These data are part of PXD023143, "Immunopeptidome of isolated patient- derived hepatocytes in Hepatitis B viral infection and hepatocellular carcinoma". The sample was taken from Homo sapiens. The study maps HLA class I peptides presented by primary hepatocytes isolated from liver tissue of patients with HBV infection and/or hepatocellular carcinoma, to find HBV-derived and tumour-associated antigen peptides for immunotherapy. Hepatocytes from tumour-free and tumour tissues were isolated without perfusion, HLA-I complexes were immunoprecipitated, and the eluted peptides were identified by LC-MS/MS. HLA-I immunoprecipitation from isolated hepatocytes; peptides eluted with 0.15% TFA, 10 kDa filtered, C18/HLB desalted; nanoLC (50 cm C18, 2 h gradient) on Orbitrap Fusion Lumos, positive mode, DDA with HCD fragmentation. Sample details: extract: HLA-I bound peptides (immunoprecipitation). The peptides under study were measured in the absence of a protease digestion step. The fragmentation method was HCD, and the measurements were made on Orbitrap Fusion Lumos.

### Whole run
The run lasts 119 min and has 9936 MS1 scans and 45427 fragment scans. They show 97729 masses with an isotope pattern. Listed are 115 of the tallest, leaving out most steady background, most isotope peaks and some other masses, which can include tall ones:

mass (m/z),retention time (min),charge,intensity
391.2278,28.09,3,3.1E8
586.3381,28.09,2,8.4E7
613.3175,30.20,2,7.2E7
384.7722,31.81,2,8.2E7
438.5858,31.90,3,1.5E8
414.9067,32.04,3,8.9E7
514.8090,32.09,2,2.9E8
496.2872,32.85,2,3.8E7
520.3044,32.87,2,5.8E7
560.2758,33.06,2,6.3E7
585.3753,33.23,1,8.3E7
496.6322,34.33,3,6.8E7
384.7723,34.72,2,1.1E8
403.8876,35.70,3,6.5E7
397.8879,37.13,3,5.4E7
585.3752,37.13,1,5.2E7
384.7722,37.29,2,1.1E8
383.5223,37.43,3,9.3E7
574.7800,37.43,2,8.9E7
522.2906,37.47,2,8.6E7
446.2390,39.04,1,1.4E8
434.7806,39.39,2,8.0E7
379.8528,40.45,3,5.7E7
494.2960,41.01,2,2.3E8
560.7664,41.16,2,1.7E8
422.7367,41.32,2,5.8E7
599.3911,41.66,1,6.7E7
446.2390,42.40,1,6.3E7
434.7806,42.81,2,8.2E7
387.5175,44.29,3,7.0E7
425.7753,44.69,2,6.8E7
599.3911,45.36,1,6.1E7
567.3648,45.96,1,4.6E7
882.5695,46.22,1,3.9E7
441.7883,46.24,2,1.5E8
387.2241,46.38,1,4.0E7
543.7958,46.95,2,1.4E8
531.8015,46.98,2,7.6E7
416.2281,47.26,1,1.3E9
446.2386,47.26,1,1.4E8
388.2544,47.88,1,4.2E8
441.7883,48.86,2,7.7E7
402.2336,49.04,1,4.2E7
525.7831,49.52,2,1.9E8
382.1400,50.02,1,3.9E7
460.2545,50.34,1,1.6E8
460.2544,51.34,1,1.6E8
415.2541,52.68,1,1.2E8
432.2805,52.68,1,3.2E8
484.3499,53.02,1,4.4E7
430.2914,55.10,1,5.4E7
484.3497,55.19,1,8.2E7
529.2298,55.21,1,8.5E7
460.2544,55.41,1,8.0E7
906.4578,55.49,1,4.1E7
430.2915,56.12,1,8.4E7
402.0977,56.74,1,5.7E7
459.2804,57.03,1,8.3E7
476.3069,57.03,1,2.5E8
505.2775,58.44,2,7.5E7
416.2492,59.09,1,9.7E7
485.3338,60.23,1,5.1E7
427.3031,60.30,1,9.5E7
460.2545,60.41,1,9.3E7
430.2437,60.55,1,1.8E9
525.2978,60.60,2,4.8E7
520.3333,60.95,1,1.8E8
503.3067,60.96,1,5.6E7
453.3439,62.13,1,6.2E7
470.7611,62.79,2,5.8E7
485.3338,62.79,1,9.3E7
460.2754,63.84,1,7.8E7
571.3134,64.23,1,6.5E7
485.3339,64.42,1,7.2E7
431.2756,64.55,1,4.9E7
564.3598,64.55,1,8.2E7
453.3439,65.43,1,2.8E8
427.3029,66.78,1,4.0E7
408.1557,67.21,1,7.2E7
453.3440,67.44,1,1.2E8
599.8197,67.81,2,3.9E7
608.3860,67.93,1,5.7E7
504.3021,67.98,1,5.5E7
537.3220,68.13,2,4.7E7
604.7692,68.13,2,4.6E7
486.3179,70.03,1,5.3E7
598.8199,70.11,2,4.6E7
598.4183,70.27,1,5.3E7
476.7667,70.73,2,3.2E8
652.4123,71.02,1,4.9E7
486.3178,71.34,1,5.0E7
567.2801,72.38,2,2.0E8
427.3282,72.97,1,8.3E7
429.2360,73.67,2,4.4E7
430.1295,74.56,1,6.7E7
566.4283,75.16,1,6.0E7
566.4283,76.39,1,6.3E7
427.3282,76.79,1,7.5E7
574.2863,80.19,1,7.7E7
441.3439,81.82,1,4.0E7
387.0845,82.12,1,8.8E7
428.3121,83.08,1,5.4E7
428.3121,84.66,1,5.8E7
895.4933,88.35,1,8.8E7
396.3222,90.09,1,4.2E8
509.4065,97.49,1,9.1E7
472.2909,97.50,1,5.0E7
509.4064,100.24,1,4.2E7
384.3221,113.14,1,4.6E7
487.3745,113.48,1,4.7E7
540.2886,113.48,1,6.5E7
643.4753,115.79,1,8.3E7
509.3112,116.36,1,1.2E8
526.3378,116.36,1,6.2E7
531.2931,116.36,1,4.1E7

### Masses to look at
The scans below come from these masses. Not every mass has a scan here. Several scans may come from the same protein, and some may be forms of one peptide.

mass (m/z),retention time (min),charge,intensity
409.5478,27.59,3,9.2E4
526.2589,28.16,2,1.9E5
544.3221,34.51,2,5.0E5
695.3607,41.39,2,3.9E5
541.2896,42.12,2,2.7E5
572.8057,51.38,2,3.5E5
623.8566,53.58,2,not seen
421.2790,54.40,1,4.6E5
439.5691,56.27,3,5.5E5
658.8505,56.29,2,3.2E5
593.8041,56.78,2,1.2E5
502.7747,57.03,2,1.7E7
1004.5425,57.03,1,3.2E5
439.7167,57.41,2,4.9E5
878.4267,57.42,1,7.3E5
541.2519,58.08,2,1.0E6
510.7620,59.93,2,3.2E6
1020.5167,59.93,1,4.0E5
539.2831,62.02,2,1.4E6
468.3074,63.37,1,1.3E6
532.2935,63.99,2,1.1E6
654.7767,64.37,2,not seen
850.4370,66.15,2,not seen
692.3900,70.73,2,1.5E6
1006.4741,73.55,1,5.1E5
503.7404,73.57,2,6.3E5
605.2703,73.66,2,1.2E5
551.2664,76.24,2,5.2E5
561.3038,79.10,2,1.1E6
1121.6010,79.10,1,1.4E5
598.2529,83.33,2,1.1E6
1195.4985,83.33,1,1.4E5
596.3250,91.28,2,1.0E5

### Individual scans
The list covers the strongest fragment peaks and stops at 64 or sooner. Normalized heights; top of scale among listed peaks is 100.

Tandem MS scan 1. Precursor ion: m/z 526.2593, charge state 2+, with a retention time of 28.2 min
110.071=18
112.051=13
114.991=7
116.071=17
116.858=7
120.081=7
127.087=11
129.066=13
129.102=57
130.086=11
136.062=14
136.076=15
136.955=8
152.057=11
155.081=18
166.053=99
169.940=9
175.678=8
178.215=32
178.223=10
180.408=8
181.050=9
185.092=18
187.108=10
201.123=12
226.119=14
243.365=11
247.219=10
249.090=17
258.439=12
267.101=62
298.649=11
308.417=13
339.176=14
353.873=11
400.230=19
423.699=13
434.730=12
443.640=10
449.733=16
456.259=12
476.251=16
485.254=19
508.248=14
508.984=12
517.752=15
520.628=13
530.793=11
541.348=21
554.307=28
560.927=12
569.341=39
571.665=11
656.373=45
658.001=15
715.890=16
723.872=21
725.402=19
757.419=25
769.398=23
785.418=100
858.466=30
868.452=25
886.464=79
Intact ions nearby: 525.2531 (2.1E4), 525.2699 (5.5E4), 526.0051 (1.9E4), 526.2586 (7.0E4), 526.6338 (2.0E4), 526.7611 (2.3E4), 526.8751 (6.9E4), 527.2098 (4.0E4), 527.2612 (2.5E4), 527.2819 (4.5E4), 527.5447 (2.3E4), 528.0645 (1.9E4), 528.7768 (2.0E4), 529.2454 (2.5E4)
Peak annotations: 166.053 (y1), 267.101 (y2), 456.259 (b4), 569.341 (b5), 656.373 (b6), 785.418 (b7), 886.464 (b8), 249.090 (y2-H2O), 868.452 (b8-H2O), 434.730 (b8-H2O 2+), 541.348 (a5), 757.419 (a7), 858.466 (a8)
Rank 1: RPTTLSETM(+15.99), probability 99%

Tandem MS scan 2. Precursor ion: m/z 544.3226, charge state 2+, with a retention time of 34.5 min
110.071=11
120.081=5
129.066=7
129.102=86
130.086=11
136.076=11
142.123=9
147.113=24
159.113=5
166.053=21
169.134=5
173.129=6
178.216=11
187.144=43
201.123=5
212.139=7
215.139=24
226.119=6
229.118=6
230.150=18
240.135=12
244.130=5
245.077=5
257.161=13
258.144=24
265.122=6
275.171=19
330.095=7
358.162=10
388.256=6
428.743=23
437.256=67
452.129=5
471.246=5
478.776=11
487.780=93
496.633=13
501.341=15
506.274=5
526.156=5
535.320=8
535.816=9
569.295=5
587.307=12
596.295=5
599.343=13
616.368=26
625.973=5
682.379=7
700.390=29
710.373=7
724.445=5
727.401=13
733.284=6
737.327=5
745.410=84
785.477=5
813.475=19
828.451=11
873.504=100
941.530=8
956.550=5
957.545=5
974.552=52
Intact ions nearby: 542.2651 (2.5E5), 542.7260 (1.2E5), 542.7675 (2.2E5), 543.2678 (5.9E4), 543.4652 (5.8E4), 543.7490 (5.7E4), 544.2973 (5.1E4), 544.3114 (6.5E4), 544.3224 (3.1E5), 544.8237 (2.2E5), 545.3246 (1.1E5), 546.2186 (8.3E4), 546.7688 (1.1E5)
Peak annotations: 147.113 (y1), 275.171 (y2), 388.256 (y3), 501.341 (y4), 616.368 (y5), 745.410 (y6), 873.504 (y7), 437.256 (y7 2+), 974.552 (y8), 487.780 (y8 2+), 215.139 (b2), 587.307 (b5), 700.390 (b6), 813.475 (b7), 941.530 (b8), 129.102 (y1-H2O), 130.086 (y1-NH3), 257.161 (y2-H2O), 258.144 (y2-NH3), 599.343 (y5-NH3), 727.401 (y6-H2O), 428.743 (y7-NH3 2+), 956.550 (y8-H2O), 478.776 (y8-H2O 2+), 569.295 (b5-H2O), 682.379 (b6-H2O), 187.144 (a2), 785.477 (a7), 535.320 (parent-H2O 2+), 201.123 (int DL-CO), 212.139 (int TK-H2O), 229.118 (int DL), 230.150 (int TK), 245.077 (int ED), 358.162 (int EDL), 471.246 (int EDLI), 957.545 (y8-H2O 13C)
Rank 1: ITKEDLIQK, probability 99%

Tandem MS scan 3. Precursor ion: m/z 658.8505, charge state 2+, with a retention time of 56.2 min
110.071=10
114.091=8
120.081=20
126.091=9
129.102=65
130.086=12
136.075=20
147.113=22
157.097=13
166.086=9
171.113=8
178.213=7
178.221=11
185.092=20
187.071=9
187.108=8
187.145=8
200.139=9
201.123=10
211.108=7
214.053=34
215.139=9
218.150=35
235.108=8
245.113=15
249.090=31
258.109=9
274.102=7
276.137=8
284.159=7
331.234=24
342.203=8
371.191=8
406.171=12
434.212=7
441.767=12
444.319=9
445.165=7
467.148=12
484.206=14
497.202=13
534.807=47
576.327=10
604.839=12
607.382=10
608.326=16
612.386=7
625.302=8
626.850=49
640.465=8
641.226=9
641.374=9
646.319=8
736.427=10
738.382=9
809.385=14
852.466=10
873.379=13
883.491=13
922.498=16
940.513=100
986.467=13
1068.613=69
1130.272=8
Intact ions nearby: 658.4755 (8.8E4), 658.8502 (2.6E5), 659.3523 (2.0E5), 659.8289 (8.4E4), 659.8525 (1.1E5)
Peak annotations: 147.113 (y1), 218.150 (y2), 331.234 (y3), 444.319 (y4), 607.382 (y5), 736.427 (y6), 883.491 (y7), 940.513 (y8), 1068.613 (y9), 534.807 (y9 2+), 608.326 (y10 2+), 249.090 (b2), 434.212 (b4), 873.379 (b7), 986.467 (b8), 129.102 (y1-H2O), 130.086 (y1-NH3), 200.139 (y2-H2O), 201.123 (y2-NH3), 922.498 (y8-H2O), 576.327 (y10-CH4SO 2+), 185.092 (b2-CH4SO), 646.319 (b6-CH4SO), 809.385 (b7-CH4SO), 626.850 (parent-CH4SO 2+), 276.137 (int M(+15.99)K), 497.202 (int GFEY), 120.081 (F immonium), 136.075 (Y immonium)
Rank 1: TM(+15.99)KGFEYILAK, probability 99%

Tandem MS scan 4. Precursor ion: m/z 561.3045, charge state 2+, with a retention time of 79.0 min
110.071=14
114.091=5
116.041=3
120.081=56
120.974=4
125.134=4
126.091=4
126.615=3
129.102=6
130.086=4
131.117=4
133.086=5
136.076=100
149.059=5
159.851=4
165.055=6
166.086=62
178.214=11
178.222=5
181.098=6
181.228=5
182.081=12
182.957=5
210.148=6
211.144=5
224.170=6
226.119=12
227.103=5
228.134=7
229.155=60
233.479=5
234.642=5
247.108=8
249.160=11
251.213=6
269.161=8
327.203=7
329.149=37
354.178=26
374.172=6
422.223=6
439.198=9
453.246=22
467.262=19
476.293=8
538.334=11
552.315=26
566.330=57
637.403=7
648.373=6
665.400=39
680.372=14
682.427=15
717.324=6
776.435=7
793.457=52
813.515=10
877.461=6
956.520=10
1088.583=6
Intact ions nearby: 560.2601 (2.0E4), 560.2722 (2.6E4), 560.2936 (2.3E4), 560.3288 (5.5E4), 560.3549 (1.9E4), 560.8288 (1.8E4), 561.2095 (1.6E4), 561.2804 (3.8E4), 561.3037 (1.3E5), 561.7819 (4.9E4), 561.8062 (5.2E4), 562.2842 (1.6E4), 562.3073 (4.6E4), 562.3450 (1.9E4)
Peak annotations: 166.086 (y1), 329.149 (y2), 211.144 (b2), 467.262 (b4), 566.330 (b5), 665.400 (b6), 793.457 (b7), 956.520 (b8), 439.198 (y3-H2O), 648.373 (b6-NH3), 776.435 (b7-NH3), 538.334 (a5), 637.403 (a6), 226.119 (int PQ), 228.134 (int QV), 327.203 (int QVV), 354.178 (int PQQ), 453.246 (int PQQV), 552.315 (int PQQVV), 680.372 (int PQQVVQ), 120.081 (F immonium), 136.076 (Y immonium)
Rank 1: LPQQVVQYF, probability 99%

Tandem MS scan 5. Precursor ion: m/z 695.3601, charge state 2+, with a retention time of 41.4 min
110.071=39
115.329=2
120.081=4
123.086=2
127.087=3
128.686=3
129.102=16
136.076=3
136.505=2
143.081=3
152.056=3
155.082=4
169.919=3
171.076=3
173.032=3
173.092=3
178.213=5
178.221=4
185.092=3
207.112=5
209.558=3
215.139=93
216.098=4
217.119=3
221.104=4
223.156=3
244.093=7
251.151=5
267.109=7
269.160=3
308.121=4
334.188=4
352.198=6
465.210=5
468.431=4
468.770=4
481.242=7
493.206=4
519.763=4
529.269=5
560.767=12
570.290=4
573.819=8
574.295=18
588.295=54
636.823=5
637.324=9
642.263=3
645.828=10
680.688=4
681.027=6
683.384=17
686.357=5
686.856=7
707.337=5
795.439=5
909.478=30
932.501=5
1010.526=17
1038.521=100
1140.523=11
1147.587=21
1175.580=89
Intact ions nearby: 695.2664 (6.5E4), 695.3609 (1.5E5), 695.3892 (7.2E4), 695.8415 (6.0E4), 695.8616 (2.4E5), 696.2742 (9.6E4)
Peak annotations: 215.139 (y2), 352.198 (y3), 481.242 (y4), 707.337 (y6), 573.819 (y10 2+), 244.093 (b2), 683.384 (b6), 909.478 (b8), 1038.521 (b9), 519.763 (b9 2+), 1175.580 (b10), 588.295 (b10 2+), 636.823 (b11 2+), 334.188 (y3-H2O), 216.098 (a2), 1010.526 (a9), 1147.587 (a10), 686.357 (parent-H2O 2+), 267.109 (int EH), 493.206 (int PEEH), 110.071 (H immonium), 686.856 (parent-H2O 2+ 13C)
Rank 1: NELRVAPEEHPV, probability 99%

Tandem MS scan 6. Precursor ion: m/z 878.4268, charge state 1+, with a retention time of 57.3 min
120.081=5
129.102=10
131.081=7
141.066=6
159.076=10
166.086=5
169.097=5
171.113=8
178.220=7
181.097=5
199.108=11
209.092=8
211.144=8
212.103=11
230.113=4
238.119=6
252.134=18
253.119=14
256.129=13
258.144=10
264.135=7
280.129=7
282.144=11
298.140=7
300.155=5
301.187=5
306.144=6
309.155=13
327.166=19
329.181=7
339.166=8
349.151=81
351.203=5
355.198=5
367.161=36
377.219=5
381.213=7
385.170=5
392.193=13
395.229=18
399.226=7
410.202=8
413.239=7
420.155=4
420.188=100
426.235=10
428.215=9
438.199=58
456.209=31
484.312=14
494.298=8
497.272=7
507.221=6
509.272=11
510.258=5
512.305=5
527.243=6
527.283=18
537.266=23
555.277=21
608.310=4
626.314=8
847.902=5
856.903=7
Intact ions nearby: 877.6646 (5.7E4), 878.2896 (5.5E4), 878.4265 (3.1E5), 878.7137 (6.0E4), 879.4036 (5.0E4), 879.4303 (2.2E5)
Peak annotations: 166.086 (y1), 253.119 (y2), 298.140 (b3), 385.170 (b4), 456.209 (b5), 555.277 (b6), 626.314 (b7), 306.144 (y3-H2O), 367.161 (b4-H2O), 438.199 (b5-H2O), 537.266 (b6-H2O), 608.310 (b7-H2O), 199.108 (a2), 428.215 (a5), 527.283 (a6), 212.103 (int ASA-H2O), 230.113 (int ASA), 238.119 (int PAS-H2O), 256.129 (int PAS), 258.144 (int SAV), 327.166 (int PASA), 329.181 (int ASAV), 426.235 (int PASAV), 497.272 (int PASAVA), 120.081 (F immonium)
Rank 1: EPASAVASF, probability 99%

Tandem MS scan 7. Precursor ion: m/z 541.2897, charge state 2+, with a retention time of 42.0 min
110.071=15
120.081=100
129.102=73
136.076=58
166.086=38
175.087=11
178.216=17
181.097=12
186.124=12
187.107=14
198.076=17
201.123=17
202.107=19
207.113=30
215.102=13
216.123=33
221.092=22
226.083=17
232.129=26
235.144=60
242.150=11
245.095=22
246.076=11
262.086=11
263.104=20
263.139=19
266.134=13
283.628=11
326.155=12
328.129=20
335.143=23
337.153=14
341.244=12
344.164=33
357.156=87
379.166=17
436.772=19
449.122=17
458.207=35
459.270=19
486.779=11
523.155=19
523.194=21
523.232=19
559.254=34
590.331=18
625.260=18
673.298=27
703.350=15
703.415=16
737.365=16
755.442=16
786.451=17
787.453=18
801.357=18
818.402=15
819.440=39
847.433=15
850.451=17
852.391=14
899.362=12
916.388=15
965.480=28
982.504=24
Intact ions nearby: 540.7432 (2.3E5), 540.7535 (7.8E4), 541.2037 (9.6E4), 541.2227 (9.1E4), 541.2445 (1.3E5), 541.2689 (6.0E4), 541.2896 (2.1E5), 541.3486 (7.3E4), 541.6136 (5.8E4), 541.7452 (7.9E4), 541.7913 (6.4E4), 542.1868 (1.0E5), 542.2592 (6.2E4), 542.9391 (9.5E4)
Peak annotations: 232.129 (y2), 379.166 (y3), 819.440 (y7), 982.504 (y8), 263.139 (b2), 590.331 (b5), 703.415 (b6), 850.451 (b7), 215.102 (y2-NH3), 755.442 (y7-CH4SO), 965.480 (y8-NH3), 786.451 (b7-CH4SO), 235.144 (a2), 136.076 (Y immonium)
Rank 1: VYKAQIM(+15.99)NV, probability 99%

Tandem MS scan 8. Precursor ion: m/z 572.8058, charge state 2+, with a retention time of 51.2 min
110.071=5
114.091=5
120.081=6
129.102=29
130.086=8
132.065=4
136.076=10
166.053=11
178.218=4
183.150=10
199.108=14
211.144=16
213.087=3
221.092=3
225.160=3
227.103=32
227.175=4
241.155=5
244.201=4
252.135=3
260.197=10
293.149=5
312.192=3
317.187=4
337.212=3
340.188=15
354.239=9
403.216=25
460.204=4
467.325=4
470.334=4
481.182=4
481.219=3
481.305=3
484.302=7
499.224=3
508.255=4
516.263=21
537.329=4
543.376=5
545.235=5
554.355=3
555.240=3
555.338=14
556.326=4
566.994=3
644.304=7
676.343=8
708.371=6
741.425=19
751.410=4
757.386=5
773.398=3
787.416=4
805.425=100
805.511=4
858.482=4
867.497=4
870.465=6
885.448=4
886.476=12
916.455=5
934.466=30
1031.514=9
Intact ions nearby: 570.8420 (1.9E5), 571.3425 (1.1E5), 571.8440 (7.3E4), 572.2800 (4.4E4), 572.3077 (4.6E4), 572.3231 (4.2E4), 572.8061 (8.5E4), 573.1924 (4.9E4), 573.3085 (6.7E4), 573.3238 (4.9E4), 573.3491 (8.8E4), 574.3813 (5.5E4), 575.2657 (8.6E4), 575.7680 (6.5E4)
Peak annotations: 166.053 (y1), 508.255 (y4), 708.371 (y6), 805.425 (y7), 403.216 (y7 2+), 934.466 (y8), 1031.514 (y9), 516.263 (y9 2+), 211.144 (b2), 340.188 (b3), 741.425 (y7-CH4SO), 787.416 (y7-H2O), 870.465 (y8-CH4SO), 916.455 (y8-H2O), 183.150 (a2), 312.192 (a3), 199.108 (int PE-CO), 227.103 (int PE)
Rank 1: LPEPSIRSVM(+15.99), probability 99%

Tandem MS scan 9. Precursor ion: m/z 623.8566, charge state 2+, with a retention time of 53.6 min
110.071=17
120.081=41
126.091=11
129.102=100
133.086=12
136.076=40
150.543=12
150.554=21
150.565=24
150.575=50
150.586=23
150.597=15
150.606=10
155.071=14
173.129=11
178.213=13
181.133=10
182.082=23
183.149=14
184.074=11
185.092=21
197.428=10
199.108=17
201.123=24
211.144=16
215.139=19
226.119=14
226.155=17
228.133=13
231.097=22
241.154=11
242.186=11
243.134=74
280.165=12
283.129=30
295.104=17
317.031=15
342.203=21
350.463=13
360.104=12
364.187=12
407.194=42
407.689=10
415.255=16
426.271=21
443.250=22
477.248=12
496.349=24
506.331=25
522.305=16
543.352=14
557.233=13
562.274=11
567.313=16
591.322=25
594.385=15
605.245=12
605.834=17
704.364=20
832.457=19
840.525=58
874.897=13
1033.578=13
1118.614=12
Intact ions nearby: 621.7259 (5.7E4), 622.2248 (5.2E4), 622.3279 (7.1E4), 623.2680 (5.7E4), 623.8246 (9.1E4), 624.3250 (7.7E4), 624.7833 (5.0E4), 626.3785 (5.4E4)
Peak annotations: 415.255 (y4), 543.352 (y5), 840.525 (y8), 1118.614 (y10), 407.194 (b3), 704.364 (b6), 832.457 (b7), 136.076 (Y immonium)
Rank 1: KYDPSLKPLSV, probability 90%

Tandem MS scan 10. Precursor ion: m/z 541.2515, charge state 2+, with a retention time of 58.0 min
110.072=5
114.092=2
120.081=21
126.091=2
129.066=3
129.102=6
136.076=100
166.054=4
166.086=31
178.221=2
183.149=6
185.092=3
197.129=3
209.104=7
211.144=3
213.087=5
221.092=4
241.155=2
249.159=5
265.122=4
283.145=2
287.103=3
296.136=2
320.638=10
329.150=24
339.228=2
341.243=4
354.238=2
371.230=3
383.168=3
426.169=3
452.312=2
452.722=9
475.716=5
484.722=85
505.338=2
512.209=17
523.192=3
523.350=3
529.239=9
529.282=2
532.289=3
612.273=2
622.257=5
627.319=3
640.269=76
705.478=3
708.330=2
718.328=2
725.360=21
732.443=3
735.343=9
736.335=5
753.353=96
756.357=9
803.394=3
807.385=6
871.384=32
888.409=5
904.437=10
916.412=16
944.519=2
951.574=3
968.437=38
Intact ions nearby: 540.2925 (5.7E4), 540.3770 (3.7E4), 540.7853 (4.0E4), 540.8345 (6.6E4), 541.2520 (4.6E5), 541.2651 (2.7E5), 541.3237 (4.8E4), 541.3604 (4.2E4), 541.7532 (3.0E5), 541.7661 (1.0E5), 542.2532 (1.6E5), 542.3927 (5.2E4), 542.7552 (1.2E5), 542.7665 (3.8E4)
Peak annotations: 166.086 (y1), 329.150 (y2), 209.104 (b2), 296.136 (b3), 383.168 (b4), 512.209 (b5), 640.269 (b6), 320.638 (b6 2+), 753.353 (b7), 916.412 (b8), 622.257 (b6-H2O), 735.343 (b7-H2O), 612.273 (a6), 725.360 (a7), 110.072 (H immonium), 120.081 (F immonium), 136.076 (Y immonium)
Rank 1: HASSEQLYF, probability 99%

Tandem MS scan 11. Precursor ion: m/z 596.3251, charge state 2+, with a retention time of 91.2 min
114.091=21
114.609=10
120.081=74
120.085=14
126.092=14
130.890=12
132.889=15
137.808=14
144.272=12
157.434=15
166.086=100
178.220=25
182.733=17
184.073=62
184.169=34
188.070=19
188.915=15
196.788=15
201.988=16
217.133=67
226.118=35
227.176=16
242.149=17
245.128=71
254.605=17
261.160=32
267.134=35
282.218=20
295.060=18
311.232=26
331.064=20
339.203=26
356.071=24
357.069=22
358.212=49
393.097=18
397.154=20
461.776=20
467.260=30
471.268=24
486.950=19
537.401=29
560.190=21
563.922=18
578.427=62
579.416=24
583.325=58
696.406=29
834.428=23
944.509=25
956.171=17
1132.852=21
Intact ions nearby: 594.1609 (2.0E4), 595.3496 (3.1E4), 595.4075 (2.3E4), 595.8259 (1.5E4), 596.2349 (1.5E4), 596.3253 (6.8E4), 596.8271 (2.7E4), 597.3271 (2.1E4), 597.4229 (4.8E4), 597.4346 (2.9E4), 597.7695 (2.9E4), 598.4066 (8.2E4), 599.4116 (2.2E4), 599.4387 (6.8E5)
Peak annotations: 166.086 (y1), 267.134 (y2), 834.428 (y7), 245.128 (b2), 358.212 (b3), 583.325 (b5), 696.406 (b6), 217.133 (a2), 339.203 (int LPQ), 467.260 (int PQLQ), 120.081 (F immonium)
Rank 1: PFLPQLQTTF, probability 99%

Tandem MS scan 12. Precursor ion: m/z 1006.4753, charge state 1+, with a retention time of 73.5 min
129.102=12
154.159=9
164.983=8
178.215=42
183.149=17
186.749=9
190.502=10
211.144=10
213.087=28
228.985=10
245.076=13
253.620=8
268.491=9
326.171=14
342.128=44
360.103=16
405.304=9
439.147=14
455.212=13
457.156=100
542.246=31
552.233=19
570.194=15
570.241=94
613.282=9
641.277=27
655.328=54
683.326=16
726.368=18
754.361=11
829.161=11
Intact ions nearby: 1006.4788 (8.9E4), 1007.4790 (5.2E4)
Peak annotations: 211.144 (b2), 326.171 (b3), 455.212 (b4), 570.241 (b5), 683.326 (b6), 754.361 (b7), 552.233 (b5-H2O), 183.149 (a2), 542.246 (a5), 655.328 (a6), 726.368 (a7), 342.128 (int PDE), 360.103 (int DED), 457.156 (int PDED), 641.277 (int PDEDLA)
Rank 1: LPDEDLASF, probability 99%

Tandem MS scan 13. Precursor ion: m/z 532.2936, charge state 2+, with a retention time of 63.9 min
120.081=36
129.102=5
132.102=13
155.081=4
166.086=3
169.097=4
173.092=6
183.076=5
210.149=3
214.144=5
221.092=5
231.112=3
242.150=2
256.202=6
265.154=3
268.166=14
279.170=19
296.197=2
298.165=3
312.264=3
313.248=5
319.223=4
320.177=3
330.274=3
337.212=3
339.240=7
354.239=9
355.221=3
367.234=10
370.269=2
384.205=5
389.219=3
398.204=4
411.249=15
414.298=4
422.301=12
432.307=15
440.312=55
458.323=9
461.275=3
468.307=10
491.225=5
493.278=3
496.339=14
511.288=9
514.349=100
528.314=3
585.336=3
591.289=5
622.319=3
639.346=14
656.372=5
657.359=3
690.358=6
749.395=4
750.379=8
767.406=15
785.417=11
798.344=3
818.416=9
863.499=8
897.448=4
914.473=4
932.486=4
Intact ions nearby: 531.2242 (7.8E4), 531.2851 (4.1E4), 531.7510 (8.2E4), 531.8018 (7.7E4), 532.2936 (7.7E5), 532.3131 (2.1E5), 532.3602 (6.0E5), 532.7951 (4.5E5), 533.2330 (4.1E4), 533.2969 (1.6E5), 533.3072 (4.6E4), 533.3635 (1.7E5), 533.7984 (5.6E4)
Peak annotations: 132.102 (y1), 279.170 (y2), 863.499 (y7), 265.154 (b5 2+), 657.359 (b6), 785.417 (b7), 932.486 (b8), 389.219 (y3-H2O), 183.076 (b2-H2O), 398.204 (b4-H2O), 511.288 (b5-H2O), 639.346 (b6-H2O), 320.177 (b6-H2O 2+), 767.406 (b7-H2O), 384.205 (b7-H2O 2+), 914.473 (b8-H2O), 173.092 (a2), 120.081 (F immonium)
Rank 1: EASKLQQFL, probability 95%

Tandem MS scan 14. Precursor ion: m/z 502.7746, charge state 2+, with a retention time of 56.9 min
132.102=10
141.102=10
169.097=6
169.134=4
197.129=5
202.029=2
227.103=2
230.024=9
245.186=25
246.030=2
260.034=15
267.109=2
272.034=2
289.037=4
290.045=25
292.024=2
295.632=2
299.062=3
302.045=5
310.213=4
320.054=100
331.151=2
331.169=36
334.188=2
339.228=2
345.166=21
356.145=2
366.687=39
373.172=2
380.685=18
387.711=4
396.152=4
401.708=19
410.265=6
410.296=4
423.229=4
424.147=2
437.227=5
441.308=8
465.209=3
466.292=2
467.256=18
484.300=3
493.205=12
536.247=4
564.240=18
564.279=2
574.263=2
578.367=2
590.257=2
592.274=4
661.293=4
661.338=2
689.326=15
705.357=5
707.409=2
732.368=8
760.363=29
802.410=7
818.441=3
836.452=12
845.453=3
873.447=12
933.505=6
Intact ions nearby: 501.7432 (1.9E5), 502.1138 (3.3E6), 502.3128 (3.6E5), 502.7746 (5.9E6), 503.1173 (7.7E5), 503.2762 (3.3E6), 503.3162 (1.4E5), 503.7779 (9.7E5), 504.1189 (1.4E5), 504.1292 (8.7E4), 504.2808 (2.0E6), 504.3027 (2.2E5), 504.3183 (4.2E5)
Peak annotations: 132.102 (y1), 245.186 (y2), 441.308 (y4), 578.367 (y5), 707.409 (y6), 836.452 (y7), 933.505 (y8), 467.256 (y8 2+), 169.097 (b2), 564.240 (b5), 661.293 (b6), 331.151 (b6 2+), 760.363 (b7), 380.685 (b7 2+), 873.447 (b8), 437.227 (b8 2+), 818.441 (y7-H2O), 141.102 (a2), 536.247 (a5), 732.368 (a7), 845.453 (a8), 310.213 (int PVL), 334.188 (int HPV), 356.145 (int PEE), 396.152 (int EEH), 493.205 (int PEEH), 590.257 (int PEEHP), 689.326 (int PEEHPV)
Rank 1: APEEHPVLL, probability 99%

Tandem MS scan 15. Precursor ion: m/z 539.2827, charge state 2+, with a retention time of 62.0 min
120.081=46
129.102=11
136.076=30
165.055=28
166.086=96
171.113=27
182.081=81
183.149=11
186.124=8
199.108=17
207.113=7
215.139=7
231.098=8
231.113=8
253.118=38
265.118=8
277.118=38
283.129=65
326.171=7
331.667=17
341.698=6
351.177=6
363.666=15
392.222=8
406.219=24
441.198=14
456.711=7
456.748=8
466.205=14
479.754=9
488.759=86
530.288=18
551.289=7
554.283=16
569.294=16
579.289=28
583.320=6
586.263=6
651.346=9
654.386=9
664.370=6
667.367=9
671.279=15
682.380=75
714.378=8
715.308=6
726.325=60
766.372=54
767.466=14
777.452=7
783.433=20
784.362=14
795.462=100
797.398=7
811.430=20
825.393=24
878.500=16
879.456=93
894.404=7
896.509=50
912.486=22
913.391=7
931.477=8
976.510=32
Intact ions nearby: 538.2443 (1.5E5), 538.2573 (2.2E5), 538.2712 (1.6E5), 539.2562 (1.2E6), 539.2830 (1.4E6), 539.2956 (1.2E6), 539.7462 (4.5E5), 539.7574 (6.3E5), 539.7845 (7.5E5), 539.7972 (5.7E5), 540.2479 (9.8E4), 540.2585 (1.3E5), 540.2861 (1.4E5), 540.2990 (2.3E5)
Peak annotations: 166.086 (y1), 651.346 (y5), 766.372 (y6), 879.456 (y7), 976.510 (y8), 488.759 (y8 2+), 199.108 (b2), 583.320 (b5), 341.698 (b6 2+), 783.433 (b7), 392.222 (b7 2+), 912.486 (b8), 456.748 (b8 2+), 277.118 (y2-H2O), 479.754 (y8-H2O 2+), 171.113 (a2), 231.098 (int TE), 326.171 (int PLD), 120.081 (F immonium)
Rank 1: TPLDRVTEF, probability 99%
Likely co-fragmented peptide: NVHDIM(+15.99)VSF, charge 2, m/z 539.26; its peaks: 253.118 (y2), 351.177 (b3), 466.205 (b4), 579.289 (b5), 726.325 (b6), 825.393 (b7)

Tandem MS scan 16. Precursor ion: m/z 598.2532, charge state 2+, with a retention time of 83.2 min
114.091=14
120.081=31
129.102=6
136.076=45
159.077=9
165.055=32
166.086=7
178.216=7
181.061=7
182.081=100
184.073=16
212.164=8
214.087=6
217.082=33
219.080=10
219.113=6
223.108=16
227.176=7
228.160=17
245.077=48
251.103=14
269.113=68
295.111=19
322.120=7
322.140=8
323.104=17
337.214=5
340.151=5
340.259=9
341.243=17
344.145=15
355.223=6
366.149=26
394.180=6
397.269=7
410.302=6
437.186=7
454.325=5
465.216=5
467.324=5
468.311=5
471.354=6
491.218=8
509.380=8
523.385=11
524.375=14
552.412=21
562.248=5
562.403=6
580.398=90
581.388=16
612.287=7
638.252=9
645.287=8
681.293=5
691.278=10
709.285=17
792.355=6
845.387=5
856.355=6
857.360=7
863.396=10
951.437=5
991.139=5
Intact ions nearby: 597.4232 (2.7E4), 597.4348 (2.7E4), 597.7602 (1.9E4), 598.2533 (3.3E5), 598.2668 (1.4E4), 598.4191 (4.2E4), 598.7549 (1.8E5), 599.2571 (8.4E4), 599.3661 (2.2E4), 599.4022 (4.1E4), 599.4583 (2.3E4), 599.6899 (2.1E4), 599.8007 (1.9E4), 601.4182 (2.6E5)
Peak annotations: 182.081 (y1), 269.113 (y2), 340.151 (y3), 951.437 (y8), 245.077 (b2), 344.145 (b3), 491.218 (b4), 638.252 (b5), 709.285 (b6), 856.355 (b7), 251.103 (y2-H2O), 322.140 (y3-H2O), 645.287 (b6-CH4SO), 691.278 (b6-H2O), 792.355 (b7-CH4SO), 863.396 (b8-CH4SO), 217.082 (a2), 681.293 (a6), 159.077 (int AS), 219.080 (int M(+15.99)A), 219.113 (int AF), 295.111 (int FM(+15.99)), 366.149 (int FM(+15.99)A), 394.180 (int VFM(+15.99)), 437.186 (int M(+15.99)AFA), 465.216 (int VFM(+15.99)A), 120.081 (F immonium), 136.076 (Y immonium)
Rank 1: DEVFM(+15.99)AFASY, probability 99%

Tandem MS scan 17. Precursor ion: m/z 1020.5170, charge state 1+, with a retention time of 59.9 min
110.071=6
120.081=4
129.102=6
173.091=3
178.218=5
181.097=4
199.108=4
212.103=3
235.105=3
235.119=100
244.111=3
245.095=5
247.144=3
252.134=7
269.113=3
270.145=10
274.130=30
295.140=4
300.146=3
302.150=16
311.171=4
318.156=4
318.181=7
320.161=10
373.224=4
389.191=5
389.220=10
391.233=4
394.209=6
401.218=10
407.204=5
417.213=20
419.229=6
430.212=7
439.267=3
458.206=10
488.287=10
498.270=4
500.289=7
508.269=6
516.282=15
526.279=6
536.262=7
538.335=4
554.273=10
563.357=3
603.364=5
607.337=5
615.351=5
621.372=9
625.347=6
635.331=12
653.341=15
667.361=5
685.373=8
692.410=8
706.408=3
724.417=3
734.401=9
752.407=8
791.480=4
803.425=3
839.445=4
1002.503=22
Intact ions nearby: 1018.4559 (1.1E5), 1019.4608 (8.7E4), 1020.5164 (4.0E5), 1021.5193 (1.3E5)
Peak annotations: 269.113 (y2), 235.119 (b2), 407.204 (b4), 554.273 (b5), 653.341 (b6), 752.407 (b7), 839.445 (b8), 389.191 (b4-H2O), 536.262 (b5-H2O), 635.331 (b6-H2O), 734.401 (b7-H2O), 526.279 (a5), 625.347 (a6), 724.417 (a7), 1002.503 (parent-H2O), 252.134 (int PTA-H2O), 270.145 (int PTA), 302.150 (int TAF-H2O), 318.181 (int AFV), 320.161 (int TAF), 417.213 (int PTAF), 419.229 (int TAFV), 516.282 (int PTAFV), 615.351 (int PTAFVV), 110.071 (H immonium), 120.081 (F immonium)
Rank 1: HPTAFVVSY, probability 99%

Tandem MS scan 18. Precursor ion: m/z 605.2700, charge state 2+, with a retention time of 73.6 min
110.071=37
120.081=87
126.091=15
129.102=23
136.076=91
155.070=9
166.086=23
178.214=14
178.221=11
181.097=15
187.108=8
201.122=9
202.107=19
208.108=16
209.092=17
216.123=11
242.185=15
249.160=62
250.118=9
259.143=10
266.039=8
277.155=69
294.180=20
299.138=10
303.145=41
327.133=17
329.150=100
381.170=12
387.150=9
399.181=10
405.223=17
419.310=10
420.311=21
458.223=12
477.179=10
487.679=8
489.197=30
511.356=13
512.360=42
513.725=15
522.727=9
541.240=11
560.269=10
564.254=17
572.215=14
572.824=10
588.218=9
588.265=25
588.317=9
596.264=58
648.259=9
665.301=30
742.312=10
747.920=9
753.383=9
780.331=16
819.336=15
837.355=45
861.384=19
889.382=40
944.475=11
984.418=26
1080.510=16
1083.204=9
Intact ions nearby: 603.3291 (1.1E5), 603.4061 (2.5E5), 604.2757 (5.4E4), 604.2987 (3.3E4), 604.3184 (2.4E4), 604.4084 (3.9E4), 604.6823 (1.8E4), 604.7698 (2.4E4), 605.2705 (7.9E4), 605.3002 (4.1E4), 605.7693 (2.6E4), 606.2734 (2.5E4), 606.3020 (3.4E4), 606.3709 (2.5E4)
Peak annotations: 166.086 (y1), 303.145 (y2), 564.254 (y5), 665.301 (y6), 780.331 (y7), 837.355 (y8), 984.418 (y9), 541.240 (y10 2+), 522.727 (b10 2+), 819.336 (y8-H2O), 208.108 (b2-H2O), 209.092 (b2-NH3), 742.312 (b8-H2O), 889.382 (b9-H2O), 513.725 (b10-H2O 2+), 596.264 (parent-H2O 2+), 110.071 (H immonium), 120.081 (F immonium)
Rank 1: QPFGDTGGFHF, probability 99%

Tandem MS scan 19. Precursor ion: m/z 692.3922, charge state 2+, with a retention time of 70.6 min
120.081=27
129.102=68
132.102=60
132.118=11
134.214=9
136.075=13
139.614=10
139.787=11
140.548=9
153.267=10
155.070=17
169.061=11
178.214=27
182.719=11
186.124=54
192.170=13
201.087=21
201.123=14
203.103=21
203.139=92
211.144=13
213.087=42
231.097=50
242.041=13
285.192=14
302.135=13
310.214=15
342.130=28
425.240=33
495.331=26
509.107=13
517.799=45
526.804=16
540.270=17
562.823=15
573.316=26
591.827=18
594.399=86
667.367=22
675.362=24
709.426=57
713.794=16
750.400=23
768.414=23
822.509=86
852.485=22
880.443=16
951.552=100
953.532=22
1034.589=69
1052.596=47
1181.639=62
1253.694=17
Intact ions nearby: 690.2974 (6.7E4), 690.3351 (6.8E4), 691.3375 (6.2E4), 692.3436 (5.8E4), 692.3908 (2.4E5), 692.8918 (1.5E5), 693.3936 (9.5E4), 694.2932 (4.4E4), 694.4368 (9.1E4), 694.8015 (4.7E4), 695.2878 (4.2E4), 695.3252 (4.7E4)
Peak annotations: 132.102 (y1), 203.139 (y2), 675.362 (y6), 285.192 (b3), 495.331 (b5), 594.399 (b6), 709.426 (b7), 822.509 (b8), 951.552 (b9), 1052.596 (b10), 526.804 (b10 2+), 1181.639 (b11), 1034.589 (b10-H2O), 517.799 (b10-H2O 2+), 129.102 (a2), 186.124 (int GK), 201.087 (int EA), 203.103 (int ET-CO), 211.144 (int PL), 213.087 (int ET-H2O), 231.097 (int ET), 302.135 (int TEA), 310.214 (int PLV), 425.240 (int PLVD), 667.367 (int PLVDIE)
Rank 1: VGKPLVDIETEAL, probability 99%

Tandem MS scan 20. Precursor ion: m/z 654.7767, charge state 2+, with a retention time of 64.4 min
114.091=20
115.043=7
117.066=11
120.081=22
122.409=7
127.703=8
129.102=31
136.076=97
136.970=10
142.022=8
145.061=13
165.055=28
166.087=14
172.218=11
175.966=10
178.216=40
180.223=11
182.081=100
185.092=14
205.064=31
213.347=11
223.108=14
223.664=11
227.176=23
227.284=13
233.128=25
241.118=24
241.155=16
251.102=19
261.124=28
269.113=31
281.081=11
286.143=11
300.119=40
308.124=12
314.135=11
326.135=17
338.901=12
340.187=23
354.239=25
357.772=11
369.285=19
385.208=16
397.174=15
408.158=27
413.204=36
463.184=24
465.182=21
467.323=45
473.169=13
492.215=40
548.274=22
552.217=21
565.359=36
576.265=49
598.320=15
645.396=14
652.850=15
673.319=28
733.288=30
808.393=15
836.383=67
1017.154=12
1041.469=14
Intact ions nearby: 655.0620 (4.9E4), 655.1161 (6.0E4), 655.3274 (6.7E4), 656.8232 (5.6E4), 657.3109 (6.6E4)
Peak annotations: 182.081 (y1), 269.113 (y2), 326.135 (y3), 473.169 (y4), 733.288 (y6), 261.124 (b2), 463.184 (b4), 576.265 (b5), 673.319 (b6), 836.383 (b7), 251.102 (y2-H2O), 308.124 (y3-H2O), 233.128 (a2), 548.274 (a5), 808.393 (a7), 300.119 (int PSD), 408.158 (int PYM(+15.99)), 413.204 (int PSDL), 465.182 (int PYM(+15.99)G), 552.217 (int PYM(+15.99)GS), 136.076 (Y immonium)
Rank 1: YPSDLPYM(+15.99)GSY, probability 99%

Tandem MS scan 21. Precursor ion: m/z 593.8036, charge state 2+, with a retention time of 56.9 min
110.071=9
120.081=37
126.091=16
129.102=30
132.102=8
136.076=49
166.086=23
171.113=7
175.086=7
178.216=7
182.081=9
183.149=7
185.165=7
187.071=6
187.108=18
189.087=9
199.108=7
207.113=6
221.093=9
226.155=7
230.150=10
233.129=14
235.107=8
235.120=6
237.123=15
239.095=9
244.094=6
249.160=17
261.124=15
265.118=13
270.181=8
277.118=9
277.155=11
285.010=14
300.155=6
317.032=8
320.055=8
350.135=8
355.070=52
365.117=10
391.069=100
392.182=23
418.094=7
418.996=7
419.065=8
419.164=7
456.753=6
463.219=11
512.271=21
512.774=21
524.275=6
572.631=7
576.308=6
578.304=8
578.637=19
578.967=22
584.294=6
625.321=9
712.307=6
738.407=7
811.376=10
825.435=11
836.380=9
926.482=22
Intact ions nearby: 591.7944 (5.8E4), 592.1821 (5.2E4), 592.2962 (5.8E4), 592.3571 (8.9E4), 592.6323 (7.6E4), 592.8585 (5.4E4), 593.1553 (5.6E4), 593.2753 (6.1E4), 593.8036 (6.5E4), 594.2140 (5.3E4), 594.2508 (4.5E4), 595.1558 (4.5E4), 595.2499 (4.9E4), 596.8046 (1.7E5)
Peak annotations: 166.086 (y1), 524.275 (y4), 625.321 (y5), 738.407 (y6), 825.435 (y7), 926.482 (y8), 512.271 (y9 2+), 261.124 (b2), 277.118 (y2-H2O), 233.129 (a2), 120.081 (F immonium), 136.076 (Y immonium), 512.774 (y9 2+ 13C)
Rank 1: YPTSLTKTEF, probability 99%

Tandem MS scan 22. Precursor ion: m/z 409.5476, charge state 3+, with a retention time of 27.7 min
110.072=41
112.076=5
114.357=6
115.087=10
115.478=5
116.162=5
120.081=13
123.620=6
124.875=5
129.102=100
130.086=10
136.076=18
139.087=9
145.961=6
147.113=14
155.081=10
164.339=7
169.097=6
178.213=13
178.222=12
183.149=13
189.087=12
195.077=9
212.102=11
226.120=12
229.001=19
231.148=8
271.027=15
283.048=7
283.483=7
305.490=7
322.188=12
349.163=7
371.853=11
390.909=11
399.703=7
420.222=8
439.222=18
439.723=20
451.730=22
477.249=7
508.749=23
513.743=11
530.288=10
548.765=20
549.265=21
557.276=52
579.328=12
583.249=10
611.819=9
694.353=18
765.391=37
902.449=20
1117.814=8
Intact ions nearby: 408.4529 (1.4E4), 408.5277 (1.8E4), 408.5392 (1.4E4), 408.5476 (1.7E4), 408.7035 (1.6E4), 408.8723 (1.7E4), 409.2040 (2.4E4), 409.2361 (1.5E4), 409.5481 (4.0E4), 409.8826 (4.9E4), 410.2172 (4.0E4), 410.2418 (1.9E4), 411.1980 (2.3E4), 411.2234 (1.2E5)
Peak annotations: 322.188 (y2), 226.120 (y3 2+), 579.328 (y4), 694.353 (y5), 765.391 (y6), 902.449 (y7), 451.730 (y7 2+), 508.749 (y8 2+), 557.276 (y9 2+), 371.853 (y9 3+), 548.765 (y9-NH3 2+), 183.149 (a2), 349.163 (int PNH), 110.072 (H immonium), 120.081 (F immonium), 549.265 (y9-NH3 2+ 13C)
Rank 1: IPNHADKERF, probability 99%

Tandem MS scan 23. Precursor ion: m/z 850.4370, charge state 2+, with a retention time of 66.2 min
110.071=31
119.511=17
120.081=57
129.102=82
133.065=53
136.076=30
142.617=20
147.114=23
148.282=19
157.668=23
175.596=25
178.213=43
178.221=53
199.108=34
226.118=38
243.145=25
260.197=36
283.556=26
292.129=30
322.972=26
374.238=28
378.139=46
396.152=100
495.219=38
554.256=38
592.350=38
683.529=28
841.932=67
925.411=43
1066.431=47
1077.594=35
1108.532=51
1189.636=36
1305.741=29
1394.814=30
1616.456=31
Peak annotations: 260.197 (y2), 374.238 (y3), 592.350 (y5), 1077.594 (y10), 396.152 (b3), 495.219 (b4), 1108.532 (b10), 378.139 (b3-H2O), 110.071 (H immonium), 120.081 (F immonium)
Rank 1: EEHVQSVDIAAFNKI, probability 90%

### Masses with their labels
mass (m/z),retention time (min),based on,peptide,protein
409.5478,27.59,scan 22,IPNHADKERF,DUSP7
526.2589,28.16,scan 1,RPTTLSETM(+15.99),UGT2B10 (or a close relative)
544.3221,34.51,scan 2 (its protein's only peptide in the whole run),ITKEDLIQK,USP33 (rests on one peptide)
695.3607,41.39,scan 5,NELRVAPEEHPV,ACTB (or a close relative)
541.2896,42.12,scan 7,VYKAQIM(+15.99)NV,DBT
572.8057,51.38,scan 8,LPEPSIRSVM(+15.99),GRK2 (or a close relative)
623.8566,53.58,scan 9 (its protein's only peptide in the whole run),KYDPSLKPLSV,CA2 (rests on one peptide)
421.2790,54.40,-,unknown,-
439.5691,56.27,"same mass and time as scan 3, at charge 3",TM(+15.99)KGFEYILAK,PRELID1
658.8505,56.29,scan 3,TM(+15.99)KGFEYILAK,PRELID1
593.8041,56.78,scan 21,YPTSLTKTEF,UGT2B10 (or a close relative)
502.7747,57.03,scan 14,APEEHPVLL,ACTB (or a close relative)
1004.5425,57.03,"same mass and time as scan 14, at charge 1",APEEHPVLL,ACTB (or a close relative)
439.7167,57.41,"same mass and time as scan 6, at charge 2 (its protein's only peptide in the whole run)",EPASAVASF,PGAP3 (rests on one peptide)
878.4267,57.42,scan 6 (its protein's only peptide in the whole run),EPASAVASF,PGAP3 (rests on one peptide)
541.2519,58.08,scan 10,HASSEQLYF,DUSP7
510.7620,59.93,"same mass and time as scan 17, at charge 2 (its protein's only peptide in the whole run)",HPTAFVVSY,TAP1 (rests on one peptide)
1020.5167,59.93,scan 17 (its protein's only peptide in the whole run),HPTAFVVSY,TAP1 (rests on one peptide)
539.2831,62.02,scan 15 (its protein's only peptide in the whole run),TPLDRVTEF,CGGBP1 (rests on one peptide)
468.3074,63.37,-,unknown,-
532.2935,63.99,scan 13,EASKLQQFL,SPTBN1
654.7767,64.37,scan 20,YPSDLPYM(+15.99)GSY,ERG
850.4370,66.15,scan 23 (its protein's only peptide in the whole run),EEHVQSVDIAAFNKI,EEF1D (rests on one peptide)
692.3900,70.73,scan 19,VGKPLVDIETEAL,DBT
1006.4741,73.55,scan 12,LPDEDLASF,FAM120A
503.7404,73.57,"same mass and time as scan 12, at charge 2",LPDEDLASF,FAM120A
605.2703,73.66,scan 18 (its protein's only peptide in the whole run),QPFGDTGGFHF,RNF5 (rests on one peptide)
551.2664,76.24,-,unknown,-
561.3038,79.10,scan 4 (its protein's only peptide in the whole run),LPQQVVQYF,CPNE2 (rests on one peptide)
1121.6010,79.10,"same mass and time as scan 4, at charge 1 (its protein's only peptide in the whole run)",LPQQVVQYF,CPNE2 (rests on one peptide)
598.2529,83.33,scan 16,DEVFM(+15.99)AFASY,MGST1
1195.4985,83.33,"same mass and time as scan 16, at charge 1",DEVFM(+15.99)AFASY,MGST1
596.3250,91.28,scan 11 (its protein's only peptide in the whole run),PFLPQLQTTF,GCN1 (rests on one peptide)

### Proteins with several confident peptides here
- Scans 1 and 21: 2 peptides of UDP-glucuronosyltransferase 2B10 (UGT2B10, P36537). These scans cover residues 76-85 and 241-249 of its 528 residues. Each could also come from a close relative.
- Scans 5 and 14: 2 peptides of Actin, cytoplasmic 1 (ACTB, P60709). These scans cover residues 92-105 of its 375 residues. Each could also come from a close relative.
- Scans 7 and 19: 2 peptides of Lipoamide acyltransferase component of branched-chain alpha-keto acid dehydrogenase complex, mitochondrial (DBT, P11182). These scans cover residues 131-143 and 438-446 of its 482 residues.
- Scans 10 and 22: 2 peptides of Dual specificity protein phosphatase 7 (DUSP7, Q16829). These scans cover residues 115-124 and 394-402 of its 419 residues.